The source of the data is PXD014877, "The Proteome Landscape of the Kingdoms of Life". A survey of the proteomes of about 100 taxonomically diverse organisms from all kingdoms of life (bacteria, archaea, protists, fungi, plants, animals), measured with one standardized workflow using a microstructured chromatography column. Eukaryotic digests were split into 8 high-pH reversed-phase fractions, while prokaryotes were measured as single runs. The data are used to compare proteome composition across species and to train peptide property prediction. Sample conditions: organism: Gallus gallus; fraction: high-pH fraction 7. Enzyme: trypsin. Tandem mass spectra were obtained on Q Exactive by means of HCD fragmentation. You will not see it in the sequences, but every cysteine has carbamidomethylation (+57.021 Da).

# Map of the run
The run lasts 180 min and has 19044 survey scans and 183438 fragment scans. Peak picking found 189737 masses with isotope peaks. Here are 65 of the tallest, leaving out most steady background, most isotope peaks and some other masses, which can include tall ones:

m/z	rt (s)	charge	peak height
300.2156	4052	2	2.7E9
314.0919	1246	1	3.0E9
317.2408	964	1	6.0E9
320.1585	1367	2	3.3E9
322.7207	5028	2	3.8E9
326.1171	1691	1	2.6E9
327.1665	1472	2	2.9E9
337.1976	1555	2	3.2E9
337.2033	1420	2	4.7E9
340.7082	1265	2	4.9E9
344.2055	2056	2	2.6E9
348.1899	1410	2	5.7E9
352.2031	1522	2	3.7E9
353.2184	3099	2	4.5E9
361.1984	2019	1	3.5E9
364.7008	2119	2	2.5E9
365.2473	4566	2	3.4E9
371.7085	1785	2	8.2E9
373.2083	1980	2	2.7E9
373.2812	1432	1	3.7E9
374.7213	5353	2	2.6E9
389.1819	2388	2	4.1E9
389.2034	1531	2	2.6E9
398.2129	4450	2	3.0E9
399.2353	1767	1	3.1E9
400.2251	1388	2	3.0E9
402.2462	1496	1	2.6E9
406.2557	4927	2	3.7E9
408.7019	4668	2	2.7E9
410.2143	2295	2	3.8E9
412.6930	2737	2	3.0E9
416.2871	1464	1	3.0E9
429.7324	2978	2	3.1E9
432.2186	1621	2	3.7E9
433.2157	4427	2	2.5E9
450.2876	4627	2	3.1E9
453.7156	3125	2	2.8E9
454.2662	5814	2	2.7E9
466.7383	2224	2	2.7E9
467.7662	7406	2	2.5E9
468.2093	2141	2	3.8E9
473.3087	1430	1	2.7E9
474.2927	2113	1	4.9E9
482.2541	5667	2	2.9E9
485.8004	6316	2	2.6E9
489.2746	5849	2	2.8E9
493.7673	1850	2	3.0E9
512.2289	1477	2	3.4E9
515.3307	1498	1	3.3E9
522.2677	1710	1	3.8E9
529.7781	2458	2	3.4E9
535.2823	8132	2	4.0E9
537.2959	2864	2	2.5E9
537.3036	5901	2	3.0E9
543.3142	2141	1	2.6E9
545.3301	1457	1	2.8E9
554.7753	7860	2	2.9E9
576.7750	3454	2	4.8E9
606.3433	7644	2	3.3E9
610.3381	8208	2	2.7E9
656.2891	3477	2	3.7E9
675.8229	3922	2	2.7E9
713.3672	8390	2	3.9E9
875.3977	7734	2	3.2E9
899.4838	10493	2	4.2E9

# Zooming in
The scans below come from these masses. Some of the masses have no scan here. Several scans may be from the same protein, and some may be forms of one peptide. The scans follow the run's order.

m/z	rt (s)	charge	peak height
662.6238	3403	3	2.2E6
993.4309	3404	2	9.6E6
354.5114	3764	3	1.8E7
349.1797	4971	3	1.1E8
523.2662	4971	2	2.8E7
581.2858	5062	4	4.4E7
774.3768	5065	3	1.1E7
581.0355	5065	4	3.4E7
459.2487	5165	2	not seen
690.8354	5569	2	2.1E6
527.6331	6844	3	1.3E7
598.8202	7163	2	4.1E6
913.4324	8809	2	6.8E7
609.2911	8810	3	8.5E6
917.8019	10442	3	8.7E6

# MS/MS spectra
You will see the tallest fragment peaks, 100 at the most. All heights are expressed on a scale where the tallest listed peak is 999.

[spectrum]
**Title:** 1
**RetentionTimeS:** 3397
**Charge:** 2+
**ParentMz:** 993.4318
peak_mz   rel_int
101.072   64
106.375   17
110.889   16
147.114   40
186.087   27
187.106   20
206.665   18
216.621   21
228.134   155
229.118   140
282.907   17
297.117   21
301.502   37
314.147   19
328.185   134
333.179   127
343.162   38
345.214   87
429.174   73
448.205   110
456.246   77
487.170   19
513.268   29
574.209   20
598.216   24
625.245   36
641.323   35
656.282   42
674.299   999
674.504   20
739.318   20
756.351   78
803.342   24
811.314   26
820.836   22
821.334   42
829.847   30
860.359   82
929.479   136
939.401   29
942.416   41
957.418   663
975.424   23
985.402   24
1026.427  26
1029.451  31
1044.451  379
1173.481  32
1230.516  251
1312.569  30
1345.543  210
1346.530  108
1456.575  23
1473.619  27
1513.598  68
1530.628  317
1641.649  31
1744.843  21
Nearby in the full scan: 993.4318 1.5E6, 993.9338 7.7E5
Candidate peptides:
1) LDVQGQDGESPGEPEDGEK (almost certain)
Protein: tRNA-dihydrouridine(47) synthase [NAD(P)(+)] (DUS3L, A0A8V1A9N7)
Peak annotations: 674.299: y6; 957.418: y9; 1044.451: y10; 1530.628: y15; 1230.516: y12; 1345.543: y13; 228.134: VQ internal; 229.118: b2; 328.185: b3; 333.179: y3; 448.205: y4; 860.359: y8; 756.351: b7; 456.246: b4; 429.174: QGQD internal; 1513.598: y15-NH3; 101.072: immonium Q; 656.282: y6-H2O; 821.334: y16-NH3(2+); 942.416: b9; 147.114: y1; 343.162: DVQ internal; 625.245: PGEPED internal; 641.323: b6; 1173.481: y11; 1029.451: b10; 1641.649: y16-NH3; 829.847: y16(2+); 1312.569: b13; 513.268: b5; 939.401: y9-H2O; 186.087: QG internal; 1473.619: y14; 1026.427: y10-H2O; 803.342: y7; 1456.575: y14-NH3; 820.836: y16-H2O(2+); 739.318: b7-NH3; 314.147: QGQ internal

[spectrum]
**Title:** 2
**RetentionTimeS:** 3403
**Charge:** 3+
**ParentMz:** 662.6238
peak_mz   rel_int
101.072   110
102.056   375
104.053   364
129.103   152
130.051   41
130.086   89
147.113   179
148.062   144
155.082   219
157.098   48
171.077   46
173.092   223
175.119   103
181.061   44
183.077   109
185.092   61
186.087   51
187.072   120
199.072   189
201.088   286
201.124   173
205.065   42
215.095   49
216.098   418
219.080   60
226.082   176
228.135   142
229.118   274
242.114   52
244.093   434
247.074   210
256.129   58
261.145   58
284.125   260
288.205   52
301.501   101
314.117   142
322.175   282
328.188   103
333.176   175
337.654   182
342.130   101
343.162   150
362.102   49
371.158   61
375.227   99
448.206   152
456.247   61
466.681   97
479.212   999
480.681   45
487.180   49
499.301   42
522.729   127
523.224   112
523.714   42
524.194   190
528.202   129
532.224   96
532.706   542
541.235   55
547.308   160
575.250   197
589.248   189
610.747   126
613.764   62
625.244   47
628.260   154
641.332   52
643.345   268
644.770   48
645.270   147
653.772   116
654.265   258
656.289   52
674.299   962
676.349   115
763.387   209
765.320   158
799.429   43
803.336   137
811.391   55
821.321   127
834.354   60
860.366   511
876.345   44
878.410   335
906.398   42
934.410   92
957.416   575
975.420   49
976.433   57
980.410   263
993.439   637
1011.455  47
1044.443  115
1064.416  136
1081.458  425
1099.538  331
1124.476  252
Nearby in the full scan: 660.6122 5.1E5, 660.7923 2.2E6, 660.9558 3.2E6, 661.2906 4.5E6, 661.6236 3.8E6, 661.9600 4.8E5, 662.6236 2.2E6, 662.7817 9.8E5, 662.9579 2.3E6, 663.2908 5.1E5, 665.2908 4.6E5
Same neutral mass as scan 1, in a different charge state and at about the same time. Recurring here: scan 1's y1, y3, y4, y6, y7, y8, y9 and y10.
Candidate peptides:
1) LDVQGQDGESPGEPEDGEK (almost certain)
Protein: tRNA-dihydrouridine(47) synthase [NAD(P)(+)] (DUS3L, A0A8V1A9N7)
Peak annotations: 479.212: y9(2+); 674.299: y6; 993.439: parent(2+); 957.416: y9; 860.366: y8; 102.056: immonium E; 229.118: b2; 284.125: PGE internal; 337.654: y6(2+); 147.113: y1; 333.176: y3; 201.124: a2; 129.103: y1-H2O; 448.206: y4; 343.162: DVQ internal; 803.336: y7; 821.321: y16-NH3(2+); 522.729: y10(2+); 1044.443: y10; 101.072: immonium Q; 328.188: b3; 342.130: PED internal; 130.086: y1-NH3; 371.158: GESP internal; 456.247: b4; 656.289: y6-H2O; 641.332: b6; 242.114: SPG internal; 625.244: PGEPED internal

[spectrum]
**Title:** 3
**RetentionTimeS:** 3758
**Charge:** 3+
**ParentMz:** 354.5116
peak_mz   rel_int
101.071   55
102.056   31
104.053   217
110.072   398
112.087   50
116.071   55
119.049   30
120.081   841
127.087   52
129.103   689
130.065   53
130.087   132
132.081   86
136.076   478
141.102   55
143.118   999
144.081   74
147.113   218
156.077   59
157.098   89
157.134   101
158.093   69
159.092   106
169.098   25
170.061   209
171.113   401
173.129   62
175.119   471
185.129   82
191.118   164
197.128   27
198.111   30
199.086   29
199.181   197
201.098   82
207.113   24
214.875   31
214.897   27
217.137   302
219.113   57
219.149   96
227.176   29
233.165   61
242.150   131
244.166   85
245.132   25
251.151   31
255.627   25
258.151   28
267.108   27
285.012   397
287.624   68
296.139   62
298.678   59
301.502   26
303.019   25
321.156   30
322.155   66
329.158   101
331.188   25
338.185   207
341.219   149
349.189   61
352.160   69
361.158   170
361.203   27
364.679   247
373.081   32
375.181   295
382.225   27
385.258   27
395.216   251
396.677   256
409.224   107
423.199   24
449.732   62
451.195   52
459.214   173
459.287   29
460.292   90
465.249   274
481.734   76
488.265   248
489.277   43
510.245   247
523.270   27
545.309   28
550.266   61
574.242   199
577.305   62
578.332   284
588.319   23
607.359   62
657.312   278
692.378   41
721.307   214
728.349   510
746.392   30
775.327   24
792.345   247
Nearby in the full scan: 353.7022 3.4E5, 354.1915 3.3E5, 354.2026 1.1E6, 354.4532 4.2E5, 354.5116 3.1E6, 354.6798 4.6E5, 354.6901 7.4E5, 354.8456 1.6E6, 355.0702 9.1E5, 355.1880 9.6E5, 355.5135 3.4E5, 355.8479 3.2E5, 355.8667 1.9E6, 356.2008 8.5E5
Candidate peptides:
1) VGIAFDHM(ox)R (almost certain)
Protein: Zinc phosphodiesterase ELAC protein 2 (ELAC2, A0A8V1ANQ0)
Peak annotations: 120.081: immonium F; 129.103: a2; 728.349: y6-CH4SO; 175.119: y1; 110.072: immonium H; 657.312: y5-CH4SO; 396.677: y6(2+); 395.216: y3-CH4SO; 364.679: y6-CH4SO(2+); 792.345: y6; 510.245: y4-CH4SO; 104.053: immonium M; 721.307: y5; 574.242: y4; 459.214: y3; 361.158: y5(2+); 341.219: b4; 242.150: GIA internal; 329.158: y5-CH4SO(2+); 157.098: b2; 481.734: y8(2+); 158.093: y1-NH3; 287.624: y4(2+); 322.155: y2; 449.732: y8-CH4SO(2+); 112.087: immonium R-NH3; 255.627: y4-CH4SO(2+); 775.327: y6-NH3

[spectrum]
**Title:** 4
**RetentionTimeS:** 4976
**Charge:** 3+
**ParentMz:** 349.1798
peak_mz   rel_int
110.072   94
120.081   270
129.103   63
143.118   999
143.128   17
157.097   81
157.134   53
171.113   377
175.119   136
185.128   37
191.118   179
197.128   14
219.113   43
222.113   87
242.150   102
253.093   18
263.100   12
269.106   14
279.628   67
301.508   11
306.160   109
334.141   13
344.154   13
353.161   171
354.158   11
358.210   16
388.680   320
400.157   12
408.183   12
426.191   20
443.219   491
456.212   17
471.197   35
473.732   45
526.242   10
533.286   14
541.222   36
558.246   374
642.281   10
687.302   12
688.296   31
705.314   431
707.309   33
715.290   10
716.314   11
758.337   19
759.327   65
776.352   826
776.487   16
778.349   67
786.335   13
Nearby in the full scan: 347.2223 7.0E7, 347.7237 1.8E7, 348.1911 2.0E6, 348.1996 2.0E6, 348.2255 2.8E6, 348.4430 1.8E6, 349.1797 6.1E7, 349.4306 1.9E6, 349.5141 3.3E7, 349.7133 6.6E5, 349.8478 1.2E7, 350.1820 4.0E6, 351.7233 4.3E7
Relative to scan 3, this peptide measures about 16.00 Da lighter. Shared peaks include that scan's b2 and y1. Shifted by that mass, divided by the ion's charge: that scan's y2 to 306.160, y3 to 443.219, y4 to 558.246, y4(2+) to 279.628, y5 to 705.314.
Candidate peptides:
1) VGIAFDHMR (almost certain)
Protein: Zinc phosphodiesterase ELAC protein 2 (ELAC2, A0A8V1ANQ0)
Peak annotations: 143.118: GI-CO internal; 776.352: y6; 443.219: y3; 705.314: y5; 171.113: GI internal; 558.246: y4; 388.680: y6(2+); 120.081: immonium F; 191.118: AF-CO internal; 353.161: y5(2+); 175.119: y1; 306.160: y2; 242.150: GIA internal; 110.072: immonium H; 222.113: y3(2+); 157.097: b2; 279.628: y4(2+); 759.327: y6-NH3; 129.103: a2; 157.134: IA-CO internal; 473.732: y8(2+); 219.113: AF internal; 185.128: IA internal; 541.222: y4-NH3; 471.197: AFDH internal; 426.191: y3-NH3; 758.337: y6-H2O; 253.093: DH internal; 269.106: HM internal; 344.154: y5-H2O(2+); 334.141: AFD internal; 687.302: y5-H2O

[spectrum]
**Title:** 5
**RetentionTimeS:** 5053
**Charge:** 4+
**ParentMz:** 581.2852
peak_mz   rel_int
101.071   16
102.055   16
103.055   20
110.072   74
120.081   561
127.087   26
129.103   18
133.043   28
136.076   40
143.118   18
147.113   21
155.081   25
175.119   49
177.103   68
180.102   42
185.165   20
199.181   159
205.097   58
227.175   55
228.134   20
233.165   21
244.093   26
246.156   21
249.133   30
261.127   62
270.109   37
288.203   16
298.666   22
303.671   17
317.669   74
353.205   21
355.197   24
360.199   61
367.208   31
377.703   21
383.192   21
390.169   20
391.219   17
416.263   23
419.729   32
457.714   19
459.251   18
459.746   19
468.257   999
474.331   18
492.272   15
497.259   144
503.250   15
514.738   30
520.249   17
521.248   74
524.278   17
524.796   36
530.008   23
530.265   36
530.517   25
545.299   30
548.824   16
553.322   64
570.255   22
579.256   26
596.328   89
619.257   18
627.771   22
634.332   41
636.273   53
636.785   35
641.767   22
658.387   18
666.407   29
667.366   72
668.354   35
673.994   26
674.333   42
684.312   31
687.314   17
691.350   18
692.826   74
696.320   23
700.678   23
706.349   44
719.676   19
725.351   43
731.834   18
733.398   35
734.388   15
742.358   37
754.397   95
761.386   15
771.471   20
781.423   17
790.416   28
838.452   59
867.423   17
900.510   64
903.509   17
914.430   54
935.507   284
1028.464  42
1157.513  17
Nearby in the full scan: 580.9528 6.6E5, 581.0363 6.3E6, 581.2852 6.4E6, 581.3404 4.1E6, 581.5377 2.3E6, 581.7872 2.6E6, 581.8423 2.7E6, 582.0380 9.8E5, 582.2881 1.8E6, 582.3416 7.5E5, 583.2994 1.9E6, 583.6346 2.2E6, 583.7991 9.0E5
Candidate peptides:
1) FGPGTQHLVLNENCSAVHNAR as its M+1 isotope (almost certain)
Protein: Zinc phosphodiesterase ELAC protein 2 (ELAC2, A0A8V1ANQ0)
Peak annotations: 120.081: immonium F; 497.259: y4; 754.397: y7; 596.328: y5; 110.072: immonium H; 521.248: PGTQH internal; 692.826: y12(2+); 667.366: y6; 177.103: a2; 360.199: y3; 205.097: b2; 914.430: y8; 636.273: y11(2+); 175.119: y1; 706.349: y19(3+); 725.351: b7; 1028.464: y9; 674.333: y18(3+) isotope; 634.332: PGTQHL internal; 742.358: y13(2+); 684.312: y12-NH3(2+); 249.133: y4(2+); 514.738: y9(2+); 133.043: immonium C(cam); 673.994: y18(3+); 579.256: y10(2+); 570.255: y10-H2O(2+); 627.771: y11-NH3(2+); 298.666: y5(2+); 377.703: y7(2+); 246.156: y2; 457.714: y8(2+); 1157.513: y10; 867.423: y15(2+); 101.071: immonium Q; 102.055: immonium E

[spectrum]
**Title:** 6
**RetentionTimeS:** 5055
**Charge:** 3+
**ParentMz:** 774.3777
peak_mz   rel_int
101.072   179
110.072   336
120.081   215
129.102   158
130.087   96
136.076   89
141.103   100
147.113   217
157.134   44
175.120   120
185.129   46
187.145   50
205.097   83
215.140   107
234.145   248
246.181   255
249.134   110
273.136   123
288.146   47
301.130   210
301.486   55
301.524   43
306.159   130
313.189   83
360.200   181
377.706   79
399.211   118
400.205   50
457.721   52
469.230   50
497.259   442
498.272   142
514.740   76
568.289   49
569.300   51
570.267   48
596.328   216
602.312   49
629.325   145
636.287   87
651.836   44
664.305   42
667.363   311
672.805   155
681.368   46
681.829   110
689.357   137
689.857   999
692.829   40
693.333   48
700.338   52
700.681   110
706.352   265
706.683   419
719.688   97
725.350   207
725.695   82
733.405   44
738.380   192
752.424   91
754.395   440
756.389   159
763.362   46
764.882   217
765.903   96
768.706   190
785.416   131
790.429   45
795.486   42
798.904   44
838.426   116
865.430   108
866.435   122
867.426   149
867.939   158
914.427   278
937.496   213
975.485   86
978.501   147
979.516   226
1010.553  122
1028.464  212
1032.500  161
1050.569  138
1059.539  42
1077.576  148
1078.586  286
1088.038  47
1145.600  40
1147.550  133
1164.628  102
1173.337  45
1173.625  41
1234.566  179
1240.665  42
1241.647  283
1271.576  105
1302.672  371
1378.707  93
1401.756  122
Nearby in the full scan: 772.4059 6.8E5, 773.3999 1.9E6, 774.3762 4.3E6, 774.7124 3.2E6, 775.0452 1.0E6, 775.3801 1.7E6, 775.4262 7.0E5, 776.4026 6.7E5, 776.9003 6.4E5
Candidate peptides:
1) FGPGTQHLVLNENCSAVHNAR (almost certain)
Protein: Zinc phosphodiesterase ELAC protein 2 (ELAC2, A0A8V1ANQ0)
Peak annotations: 497.259: y4; 754.395: y7; 706.683: y19(3+) isotope; 110.072: immonium H; 667.363: y6; 914.427: y8; 706.352: y19(3+); 596.328: y5; 120.081: immonium F; 937.496: b9; 1028.464: y9; 725.350: b7; 768.706: parent-NH3(3+); 360.200: y3; 101.072: immonium Q; 867.426: y15(2+); 1050.569: b10; 175.120: y1; 838.426: b8; 249.134: y4(2+); 1271.576: y11; 1164.628: b11; 636.287: y11(2+); 205.097: b2; 377.706: y7(2+); 514.740: y9(2+); 457.721: y8(2+); 693.333: y12(2+) isotope; 570.267: b6-H2O; 798.904: y14(2+); 692.829: y12(2+)

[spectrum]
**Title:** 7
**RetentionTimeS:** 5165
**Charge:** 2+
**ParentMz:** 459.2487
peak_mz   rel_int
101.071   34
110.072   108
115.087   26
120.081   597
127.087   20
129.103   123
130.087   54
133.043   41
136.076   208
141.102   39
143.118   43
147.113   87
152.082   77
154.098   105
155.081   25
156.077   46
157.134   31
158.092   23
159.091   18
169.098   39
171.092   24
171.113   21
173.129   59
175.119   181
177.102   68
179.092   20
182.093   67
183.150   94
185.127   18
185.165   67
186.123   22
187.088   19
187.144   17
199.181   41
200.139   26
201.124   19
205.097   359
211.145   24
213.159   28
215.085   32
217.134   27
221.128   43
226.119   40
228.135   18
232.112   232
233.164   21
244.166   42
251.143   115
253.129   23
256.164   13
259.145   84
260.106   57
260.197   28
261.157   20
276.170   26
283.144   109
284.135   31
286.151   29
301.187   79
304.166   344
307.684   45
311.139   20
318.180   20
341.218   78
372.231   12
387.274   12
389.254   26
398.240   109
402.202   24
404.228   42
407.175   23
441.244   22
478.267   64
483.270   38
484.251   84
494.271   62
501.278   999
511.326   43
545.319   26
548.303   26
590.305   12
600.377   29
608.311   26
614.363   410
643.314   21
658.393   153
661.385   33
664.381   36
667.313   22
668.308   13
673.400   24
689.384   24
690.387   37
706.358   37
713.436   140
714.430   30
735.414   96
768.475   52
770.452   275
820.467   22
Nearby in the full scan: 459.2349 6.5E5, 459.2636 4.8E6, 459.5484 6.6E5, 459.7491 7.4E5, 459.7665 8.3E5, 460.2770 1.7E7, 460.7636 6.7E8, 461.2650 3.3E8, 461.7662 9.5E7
Candidate peptides:
1) CVFLGPPK (almost certain)
Protein: Zinc phosphodiesterase ELAC protein 2 (ELAC2, A0A8V1ANQ0)
Peak annotations: 120.081: immonium F; 232.112: a2; 658.393: y6; 129.103: y1-H2O; 398.240: y4; 147.113: y1; 341.218: y3; 260.106: b2; 130.087: y1-NH3; 511.326: y5; 244.166: y2; 133.043: a1; 407.175: b3; 318.180: FLG internal; 256.164: y5(2+)

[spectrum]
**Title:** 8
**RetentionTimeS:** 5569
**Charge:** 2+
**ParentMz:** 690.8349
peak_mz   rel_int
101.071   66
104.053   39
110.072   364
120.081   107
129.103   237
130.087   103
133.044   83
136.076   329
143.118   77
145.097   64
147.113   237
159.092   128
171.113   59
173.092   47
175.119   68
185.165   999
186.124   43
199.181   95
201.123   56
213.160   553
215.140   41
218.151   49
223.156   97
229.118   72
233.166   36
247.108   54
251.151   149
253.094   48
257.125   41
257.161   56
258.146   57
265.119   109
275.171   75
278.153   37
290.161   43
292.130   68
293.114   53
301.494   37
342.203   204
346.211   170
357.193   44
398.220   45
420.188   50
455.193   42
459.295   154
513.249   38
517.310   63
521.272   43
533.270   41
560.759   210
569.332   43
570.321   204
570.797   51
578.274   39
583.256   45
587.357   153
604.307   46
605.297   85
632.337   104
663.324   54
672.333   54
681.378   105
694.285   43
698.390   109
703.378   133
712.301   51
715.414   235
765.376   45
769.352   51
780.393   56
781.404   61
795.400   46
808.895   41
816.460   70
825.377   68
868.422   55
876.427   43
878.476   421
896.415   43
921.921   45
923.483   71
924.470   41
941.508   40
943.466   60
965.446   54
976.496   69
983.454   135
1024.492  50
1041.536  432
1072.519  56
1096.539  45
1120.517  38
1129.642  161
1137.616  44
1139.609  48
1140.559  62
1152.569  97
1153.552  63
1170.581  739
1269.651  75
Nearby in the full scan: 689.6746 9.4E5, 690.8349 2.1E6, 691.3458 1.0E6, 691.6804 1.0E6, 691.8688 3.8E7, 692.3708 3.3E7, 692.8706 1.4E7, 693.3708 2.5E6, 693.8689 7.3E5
Candidate peptides:
1) FLHDVGEYMAAK (highly likely)
Protein: tRNA-dihydrouridine(47) synthase [NAD(P)(+)] (DUS3L, A0A8V1A9N7)
Peak annotations: 110.072: immonium H; 136.076: immonium Y; 129.103: y1-H2O; 147.113: y1; 560.759: y10(2+); 983.454: y9; 120.081: immonium F; 130.087: y1-NH3; 201.123: y2-NH3; 868.422: y8; 965.446: y9-H2O; 769.352: y7; 218.151: y2; 398.220: b3; 104.053: immonium M; 513.249: b4; 1120.517: y10; 233.166: a2

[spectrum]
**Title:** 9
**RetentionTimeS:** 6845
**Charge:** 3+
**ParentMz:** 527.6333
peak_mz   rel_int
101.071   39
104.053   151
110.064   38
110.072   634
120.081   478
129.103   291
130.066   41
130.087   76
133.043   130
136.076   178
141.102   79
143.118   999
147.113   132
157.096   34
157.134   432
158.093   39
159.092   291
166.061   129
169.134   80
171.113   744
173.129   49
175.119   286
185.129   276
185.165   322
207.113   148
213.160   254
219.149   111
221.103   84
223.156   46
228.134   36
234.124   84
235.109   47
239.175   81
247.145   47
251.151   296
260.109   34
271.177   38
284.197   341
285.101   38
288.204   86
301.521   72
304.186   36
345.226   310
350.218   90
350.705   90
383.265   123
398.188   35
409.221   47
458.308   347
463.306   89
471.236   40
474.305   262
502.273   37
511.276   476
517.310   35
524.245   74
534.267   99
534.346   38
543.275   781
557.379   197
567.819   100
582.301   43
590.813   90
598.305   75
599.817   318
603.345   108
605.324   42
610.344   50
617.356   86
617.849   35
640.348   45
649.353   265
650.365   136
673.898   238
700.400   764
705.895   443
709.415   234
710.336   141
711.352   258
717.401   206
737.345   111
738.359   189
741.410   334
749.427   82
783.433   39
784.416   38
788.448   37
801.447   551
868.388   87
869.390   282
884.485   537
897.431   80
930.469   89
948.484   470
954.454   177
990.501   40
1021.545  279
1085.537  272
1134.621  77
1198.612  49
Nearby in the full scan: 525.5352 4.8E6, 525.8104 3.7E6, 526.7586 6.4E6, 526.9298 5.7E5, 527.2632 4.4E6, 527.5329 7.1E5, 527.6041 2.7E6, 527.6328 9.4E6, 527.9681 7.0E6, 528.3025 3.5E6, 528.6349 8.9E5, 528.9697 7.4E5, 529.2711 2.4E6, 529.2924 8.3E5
Candidate peptides:
1) VALVIHM(ox)TPESVLR (almost certain)
Protein: Zinc phosphodiesterase ELAC protein 2 (ELAC2, A0A8V1ANQ0)
Peak annotations: 143.118: a2; 543.275: y9(2+); 700.400: y6; 171.113: b2; 110.072: immonium H; 801.447: y7; 884.485: y8-CH4SO; 511.276: y9-CH4SO(2+); 948.484: y8; 705.895: y12(2+); 157.134: AL-CO internal; 284.197: b3; 741.410: y13(2+); 185.165: LV-CO internal; 599.817: y10(2+); 251.151: IH internal; 175.119: y1; 1021.545: y9-CH4SO; 185.129: AL internal; 1085.537: y9; 649.353: y11(2+); 474.305: y4; 213.160: LV internal; 673.898: y12-CH4SO(2+); 709.415: y13-CH4SO(2+); 104.053: immonium M; 383.265: b4; 603.345: y5; 567.819: y10-CH4SO(2+); 534.267: y9-H2O(2+); 350.218: VIH internal; 350.705: y6(2+); 590.813: y10-H2O(2+); 463.306: LVIH internal; 930.469: y8-H2O; 617.356: y11-CH4SO(2+); 288.204: y2; 223.156: IH-CO internal; 640.348: y11-H2O(2+); 158.093: y1-NH3; 783.433: y7-H2O; 271.177: y2-NH3; 285.101: HM(ox) internal; 784.416: y7-NH3; 398.188: IHM(ox) internal

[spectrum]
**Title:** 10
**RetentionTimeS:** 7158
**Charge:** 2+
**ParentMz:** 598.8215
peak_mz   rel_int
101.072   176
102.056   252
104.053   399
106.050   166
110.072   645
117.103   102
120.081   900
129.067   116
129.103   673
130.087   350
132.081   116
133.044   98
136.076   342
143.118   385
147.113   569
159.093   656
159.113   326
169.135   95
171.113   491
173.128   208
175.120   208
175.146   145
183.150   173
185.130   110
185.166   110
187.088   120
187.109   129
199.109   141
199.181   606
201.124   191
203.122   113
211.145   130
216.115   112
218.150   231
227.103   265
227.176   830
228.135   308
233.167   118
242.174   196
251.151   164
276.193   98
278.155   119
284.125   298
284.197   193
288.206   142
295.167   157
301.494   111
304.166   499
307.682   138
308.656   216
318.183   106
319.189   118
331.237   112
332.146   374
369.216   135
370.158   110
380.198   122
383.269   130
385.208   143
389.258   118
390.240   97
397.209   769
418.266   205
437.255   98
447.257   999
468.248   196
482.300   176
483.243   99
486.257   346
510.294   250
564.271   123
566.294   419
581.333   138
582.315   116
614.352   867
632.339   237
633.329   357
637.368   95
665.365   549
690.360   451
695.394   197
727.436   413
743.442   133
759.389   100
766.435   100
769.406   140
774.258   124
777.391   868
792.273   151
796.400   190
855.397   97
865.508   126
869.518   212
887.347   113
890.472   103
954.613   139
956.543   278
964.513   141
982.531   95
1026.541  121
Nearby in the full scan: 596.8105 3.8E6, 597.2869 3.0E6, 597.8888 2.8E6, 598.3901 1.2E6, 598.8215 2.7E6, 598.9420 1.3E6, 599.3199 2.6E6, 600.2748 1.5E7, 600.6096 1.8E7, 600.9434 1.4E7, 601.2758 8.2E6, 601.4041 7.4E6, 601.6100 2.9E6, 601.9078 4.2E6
Candidate peptides:
1) VALVIHMTPES (less likely)
Protein: Zinc phosphodiesterase ELAC protein 2 (ELAC2, A0A8V1ANQ0), if the peptide is right
Peak annotations: 110.072: immonium H; 171.113: b2; 104.053: immonium M; 143.118: a2; 332.146: y3; 102.056: immonium E; 284.197: b3; 106.050: y1; 383.269: b4; 1026.541: y9

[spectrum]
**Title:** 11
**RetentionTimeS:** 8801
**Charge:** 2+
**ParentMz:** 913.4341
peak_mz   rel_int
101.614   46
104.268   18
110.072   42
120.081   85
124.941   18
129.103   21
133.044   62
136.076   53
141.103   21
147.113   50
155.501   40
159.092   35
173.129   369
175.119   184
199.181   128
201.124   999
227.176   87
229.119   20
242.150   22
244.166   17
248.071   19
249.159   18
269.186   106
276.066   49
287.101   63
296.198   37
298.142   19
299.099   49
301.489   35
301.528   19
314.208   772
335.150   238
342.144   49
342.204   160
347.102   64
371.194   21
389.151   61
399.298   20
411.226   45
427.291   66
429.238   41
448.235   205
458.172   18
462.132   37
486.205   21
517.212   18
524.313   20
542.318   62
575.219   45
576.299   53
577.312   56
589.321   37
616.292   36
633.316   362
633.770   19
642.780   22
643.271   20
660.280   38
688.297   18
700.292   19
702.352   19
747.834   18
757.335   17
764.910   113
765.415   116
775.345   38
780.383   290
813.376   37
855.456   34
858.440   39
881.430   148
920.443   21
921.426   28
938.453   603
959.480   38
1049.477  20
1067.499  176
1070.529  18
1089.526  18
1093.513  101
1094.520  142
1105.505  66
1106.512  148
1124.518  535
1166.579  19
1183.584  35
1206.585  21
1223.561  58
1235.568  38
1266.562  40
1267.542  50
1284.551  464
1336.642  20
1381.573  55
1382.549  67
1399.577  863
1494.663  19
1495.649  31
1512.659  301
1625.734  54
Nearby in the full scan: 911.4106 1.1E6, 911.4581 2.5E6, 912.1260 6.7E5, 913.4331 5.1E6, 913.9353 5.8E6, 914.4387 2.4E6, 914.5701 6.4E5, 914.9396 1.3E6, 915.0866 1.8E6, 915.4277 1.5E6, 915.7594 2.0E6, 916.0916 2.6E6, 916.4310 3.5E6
Candidate peptides:
1) SLLLDCGEGTFGQLCR (almost certain)
Protein: Zinc phosphodiesterase ELAC protein 2 (ELAC2, A0A8V1ANQ0)
Peak annotations: 201.124: b2; 1399.577: y12; 314.208: b3; 938.453: y8; 1124.518: y10; 1284.551: y11; 173.129: a2; 633.316: y5; 1512.659: y13; 780.383: y6; 335.150: y2; 448.235: y3; 175.119: y1; 1067.499: y9; 342.204: LLD internal; 881.430: y7; 1106.512: y10-H2O; 199.181: LL-CO internal; 227.176: LL internal; 120.081: immonium F; 1382.549: y12-NH3; 427.291: b4; 347.102: CGE internal; 133.044: immonium C(cam); 542.318: b5; 389.151: LDC internal; 1381.573: y12-H2O; 1625.734: y14; 576.299: y4; 276.066: DC internal; 813.376: y14(2+); 462.132: DCGE internal; 296.198: b3-H2O; 616.292: y5-NH3; 921.426: y8-NH3; 242.150: QL internal; 642.780: y11(2+); 920.443: y8-H2O; 229.119: LD internal; 524.313: b5-H2O; 399.298: a4; 1049.477: y9-H2O; 633.770: y11-H2O(2+); 702.352: b6; 1494.663: y13-H2O; 700.292: y12(2+); 248.071: DC-CO internal; 747.834: y13-H2O(2+)

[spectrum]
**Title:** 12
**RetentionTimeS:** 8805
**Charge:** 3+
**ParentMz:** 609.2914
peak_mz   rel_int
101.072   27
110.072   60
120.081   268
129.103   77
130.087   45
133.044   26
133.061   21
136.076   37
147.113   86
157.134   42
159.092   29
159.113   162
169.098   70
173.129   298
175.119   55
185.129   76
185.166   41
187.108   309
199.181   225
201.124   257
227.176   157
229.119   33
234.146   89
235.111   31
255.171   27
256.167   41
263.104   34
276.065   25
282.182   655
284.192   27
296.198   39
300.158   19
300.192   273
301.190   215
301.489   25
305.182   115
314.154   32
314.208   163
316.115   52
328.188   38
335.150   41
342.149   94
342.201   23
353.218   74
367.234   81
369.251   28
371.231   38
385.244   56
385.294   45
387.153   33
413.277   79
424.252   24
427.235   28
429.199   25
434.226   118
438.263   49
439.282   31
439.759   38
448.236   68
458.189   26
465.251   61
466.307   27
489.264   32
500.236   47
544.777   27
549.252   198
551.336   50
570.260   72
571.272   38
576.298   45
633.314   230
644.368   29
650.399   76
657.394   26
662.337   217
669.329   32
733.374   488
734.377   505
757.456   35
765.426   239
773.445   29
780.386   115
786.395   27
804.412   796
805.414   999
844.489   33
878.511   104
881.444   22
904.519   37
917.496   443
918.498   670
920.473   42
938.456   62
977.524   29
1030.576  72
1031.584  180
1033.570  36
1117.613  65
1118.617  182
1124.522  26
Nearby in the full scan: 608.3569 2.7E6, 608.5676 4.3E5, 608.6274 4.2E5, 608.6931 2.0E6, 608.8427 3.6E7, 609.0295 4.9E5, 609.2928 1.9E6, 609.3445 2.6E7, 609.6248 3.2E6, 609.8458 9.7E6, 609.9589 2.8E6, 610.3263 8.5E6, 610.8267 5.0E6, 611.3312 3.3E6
Same neutral mass as scan 11, at another charge and at about the same time. Shared peaks include scan 11's y2, y3, y4, y5, y6, y7, y8 and y10.
Candidate peptides:
1) SLLLDCGEGTFGQLCR (highly likely)
Protein: Zinc phosphodiesterase ELAC protein 2 (ELAC2, A0A8V1ANQ0)
Peak annotations: 173.129: a2; 120.081: immonium F; 201.124: b2; 633.314: y5; 314.208: b3; 780.386: y6; 448.236: y3; 938.456: y8; 175.119: y1; 576.298: y4; 335.150: y2; 296.198: b3-H2O; 101.072: immonium Q; 1124.522: y10; 133.044: immonium C(cam); 881.444: y7
Another precursor seems to contribute: VSILAAIDEASK, 2+, precursor 608.84. Ions: 147.113: y1; 187.108: b2; 234.146: y2; 300.192: b3; 305.182: y3; 413.277: b4; 434.226: y4; 549.252: y5; 662.337: y6; 733.374: y7; 804.412: y8; 917.496: y9; 1030.576: y10; 1117.613: y11

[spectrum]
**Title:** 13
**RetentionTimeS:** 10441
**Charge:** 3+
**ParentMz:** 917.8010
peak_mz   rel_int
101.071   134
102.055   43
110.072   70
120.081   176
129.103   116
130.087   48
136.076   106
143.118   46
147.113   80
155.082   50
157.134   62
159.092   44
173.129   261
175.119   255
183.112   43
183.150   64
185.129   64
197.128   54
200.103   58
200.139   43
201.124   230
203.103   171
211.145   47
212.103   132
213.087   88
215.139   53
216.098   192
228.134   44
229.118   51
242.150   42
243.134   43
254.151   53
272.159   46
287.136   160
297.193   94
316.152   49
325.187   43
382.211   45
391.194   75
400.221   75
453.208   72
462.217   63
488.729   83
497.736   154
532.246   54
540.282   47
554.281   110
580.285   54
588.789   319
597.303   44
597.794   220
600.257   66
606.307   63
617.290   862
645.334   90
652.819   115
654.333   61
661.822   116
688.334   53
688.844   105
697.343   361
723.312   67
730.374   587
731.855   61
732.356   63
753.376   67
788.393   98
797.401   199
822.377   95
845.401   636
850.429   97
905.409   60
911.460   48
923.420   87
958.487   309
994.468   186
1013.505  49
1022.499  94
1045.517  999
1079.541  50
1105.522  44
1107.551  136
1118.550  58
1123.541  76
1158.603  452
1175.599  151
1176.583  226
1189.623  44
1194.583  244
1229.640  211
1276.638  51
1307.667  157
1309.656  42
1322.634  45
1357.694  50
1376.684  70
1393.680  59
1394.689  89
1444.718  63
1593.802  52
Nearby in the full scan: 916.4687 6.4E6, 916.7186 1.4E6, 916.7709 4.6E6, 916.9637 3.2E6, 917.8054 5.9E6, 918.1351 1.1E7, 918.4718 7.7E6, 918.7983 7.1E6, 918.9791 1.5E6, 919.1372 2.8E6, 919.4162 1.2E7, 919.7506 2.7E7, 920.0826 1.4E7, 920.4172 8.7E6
Candidate peptides:
1) SLPPFHEDVTALSQAISLDLPETDR (almost certain)
Protein: DSN1 homolog, MIS12 kinetochore complex component (DSN1, A0A8V0XMI3)
Peak annotations: 1045.517: y9; 617.290: y5; 845.401: y7; 730.374: y6; 1158.603: y10; 588.789: b11-H2O(2+); 958.487: y8; 173.129: a2; 175.119: y1; 1194.583: b11; 201.124: b2; 597.794: b11(2+); 1229.640: y11; 797.401: b15(2+); 216.098: SQ internal; 120.081: immonium F; 287.136: SQA internal; 1307.667: b12; 101.071: immonium Q; 688.844: b13-H2O(2+); 788.393: b15-H2O(2+); 1022.499: b9; 645.334: b12-H2O(2+); 1394.689: b13; 923.420: b8; 1123.541: b10; 391.194: y3; 400.221: ALSQ internal; 453.208: b8-H2O(2+); 1376.684: b13-H2O; 110.072: immonium H; 723.312: PPFHED internal; 183.150: LP-CO internal; 185.129: AL internal; 462.217: b8(2+); 1444.718: y13; 157.134: AL-CO internal; 654.333: b12(2+); 905.409: b8-H2O; 200.103: QA internal; 254.151: VTA-H2O internal; 1593.802: b15; 229.118: LD internal; 1357.694: y12; 316.152: DVT internal; 211.145: LP internal; 272.159: VTA internal; 102.055: immonium E; 183.112: b2-H2O

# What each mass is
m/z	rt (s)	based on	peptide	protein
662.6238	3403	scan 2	LDVQGQDGESPGEPEDGEK	DUS3L
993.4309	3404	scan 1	LDVQGQDGESPGEPEDGEK	DUS3L
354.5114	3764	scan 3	VGIAFDHM(ox)R	ELAC2
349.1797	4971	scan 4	VGIAFDHMR	ELAC2
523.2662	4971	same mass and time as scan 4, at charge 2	VGIAFDHMR	ELAC2
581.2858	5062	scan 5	FGPGTQHLVLNENCSAVHNAR as its M+1 isotope	ELAC2
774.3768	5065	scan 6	FGPGTQHLVLNENCSAVHNAR	ELAC2
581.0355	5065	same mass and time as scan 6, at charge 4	FGPGTQHLVLNENCSAVHNAR	ELAC2
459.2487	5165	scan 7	CVFLGPPK	ELAC2
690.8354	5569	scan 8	FLHDVGEYMAAK	DUS3L
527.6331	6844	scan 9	VALVIHM(ox)TPESVLR	ELAC2
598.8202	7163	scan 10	VALVIHMTPES (only a guess)	ELAC2, if the peptide is right
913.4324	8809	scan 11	SLLLDCGEGTFGQLCR	ELAC2
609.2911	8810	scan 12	SLLLDCGEGTFGQLCR	ELAC2
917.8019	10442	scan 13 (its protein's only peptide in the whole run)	SLPPFHEDVTALSQAISLDLPETDR	DSN1 (rests on one peptide)

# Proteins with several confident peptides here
- Scans 1, 2 and 8: 2 peptides of tRNA-dihydrouridine(47) synthase [NAD(P)(+)] (DUS3L, A0A8V1A9N7). These scans cover residues 59-77 and 139-150 of its 669 residues.
- Scans 3, 4, 5, 6, 7, 9, 11 and 12: 5 peptides of Zinc phosphodiesterase ELAC protein 2 (ELAC2, A0A8V1ANQ0). These scans cover residues 134-141, 348-361, 372-392, 519-534 and 751-759 of its 842 residues. Scan 10 may belong here too.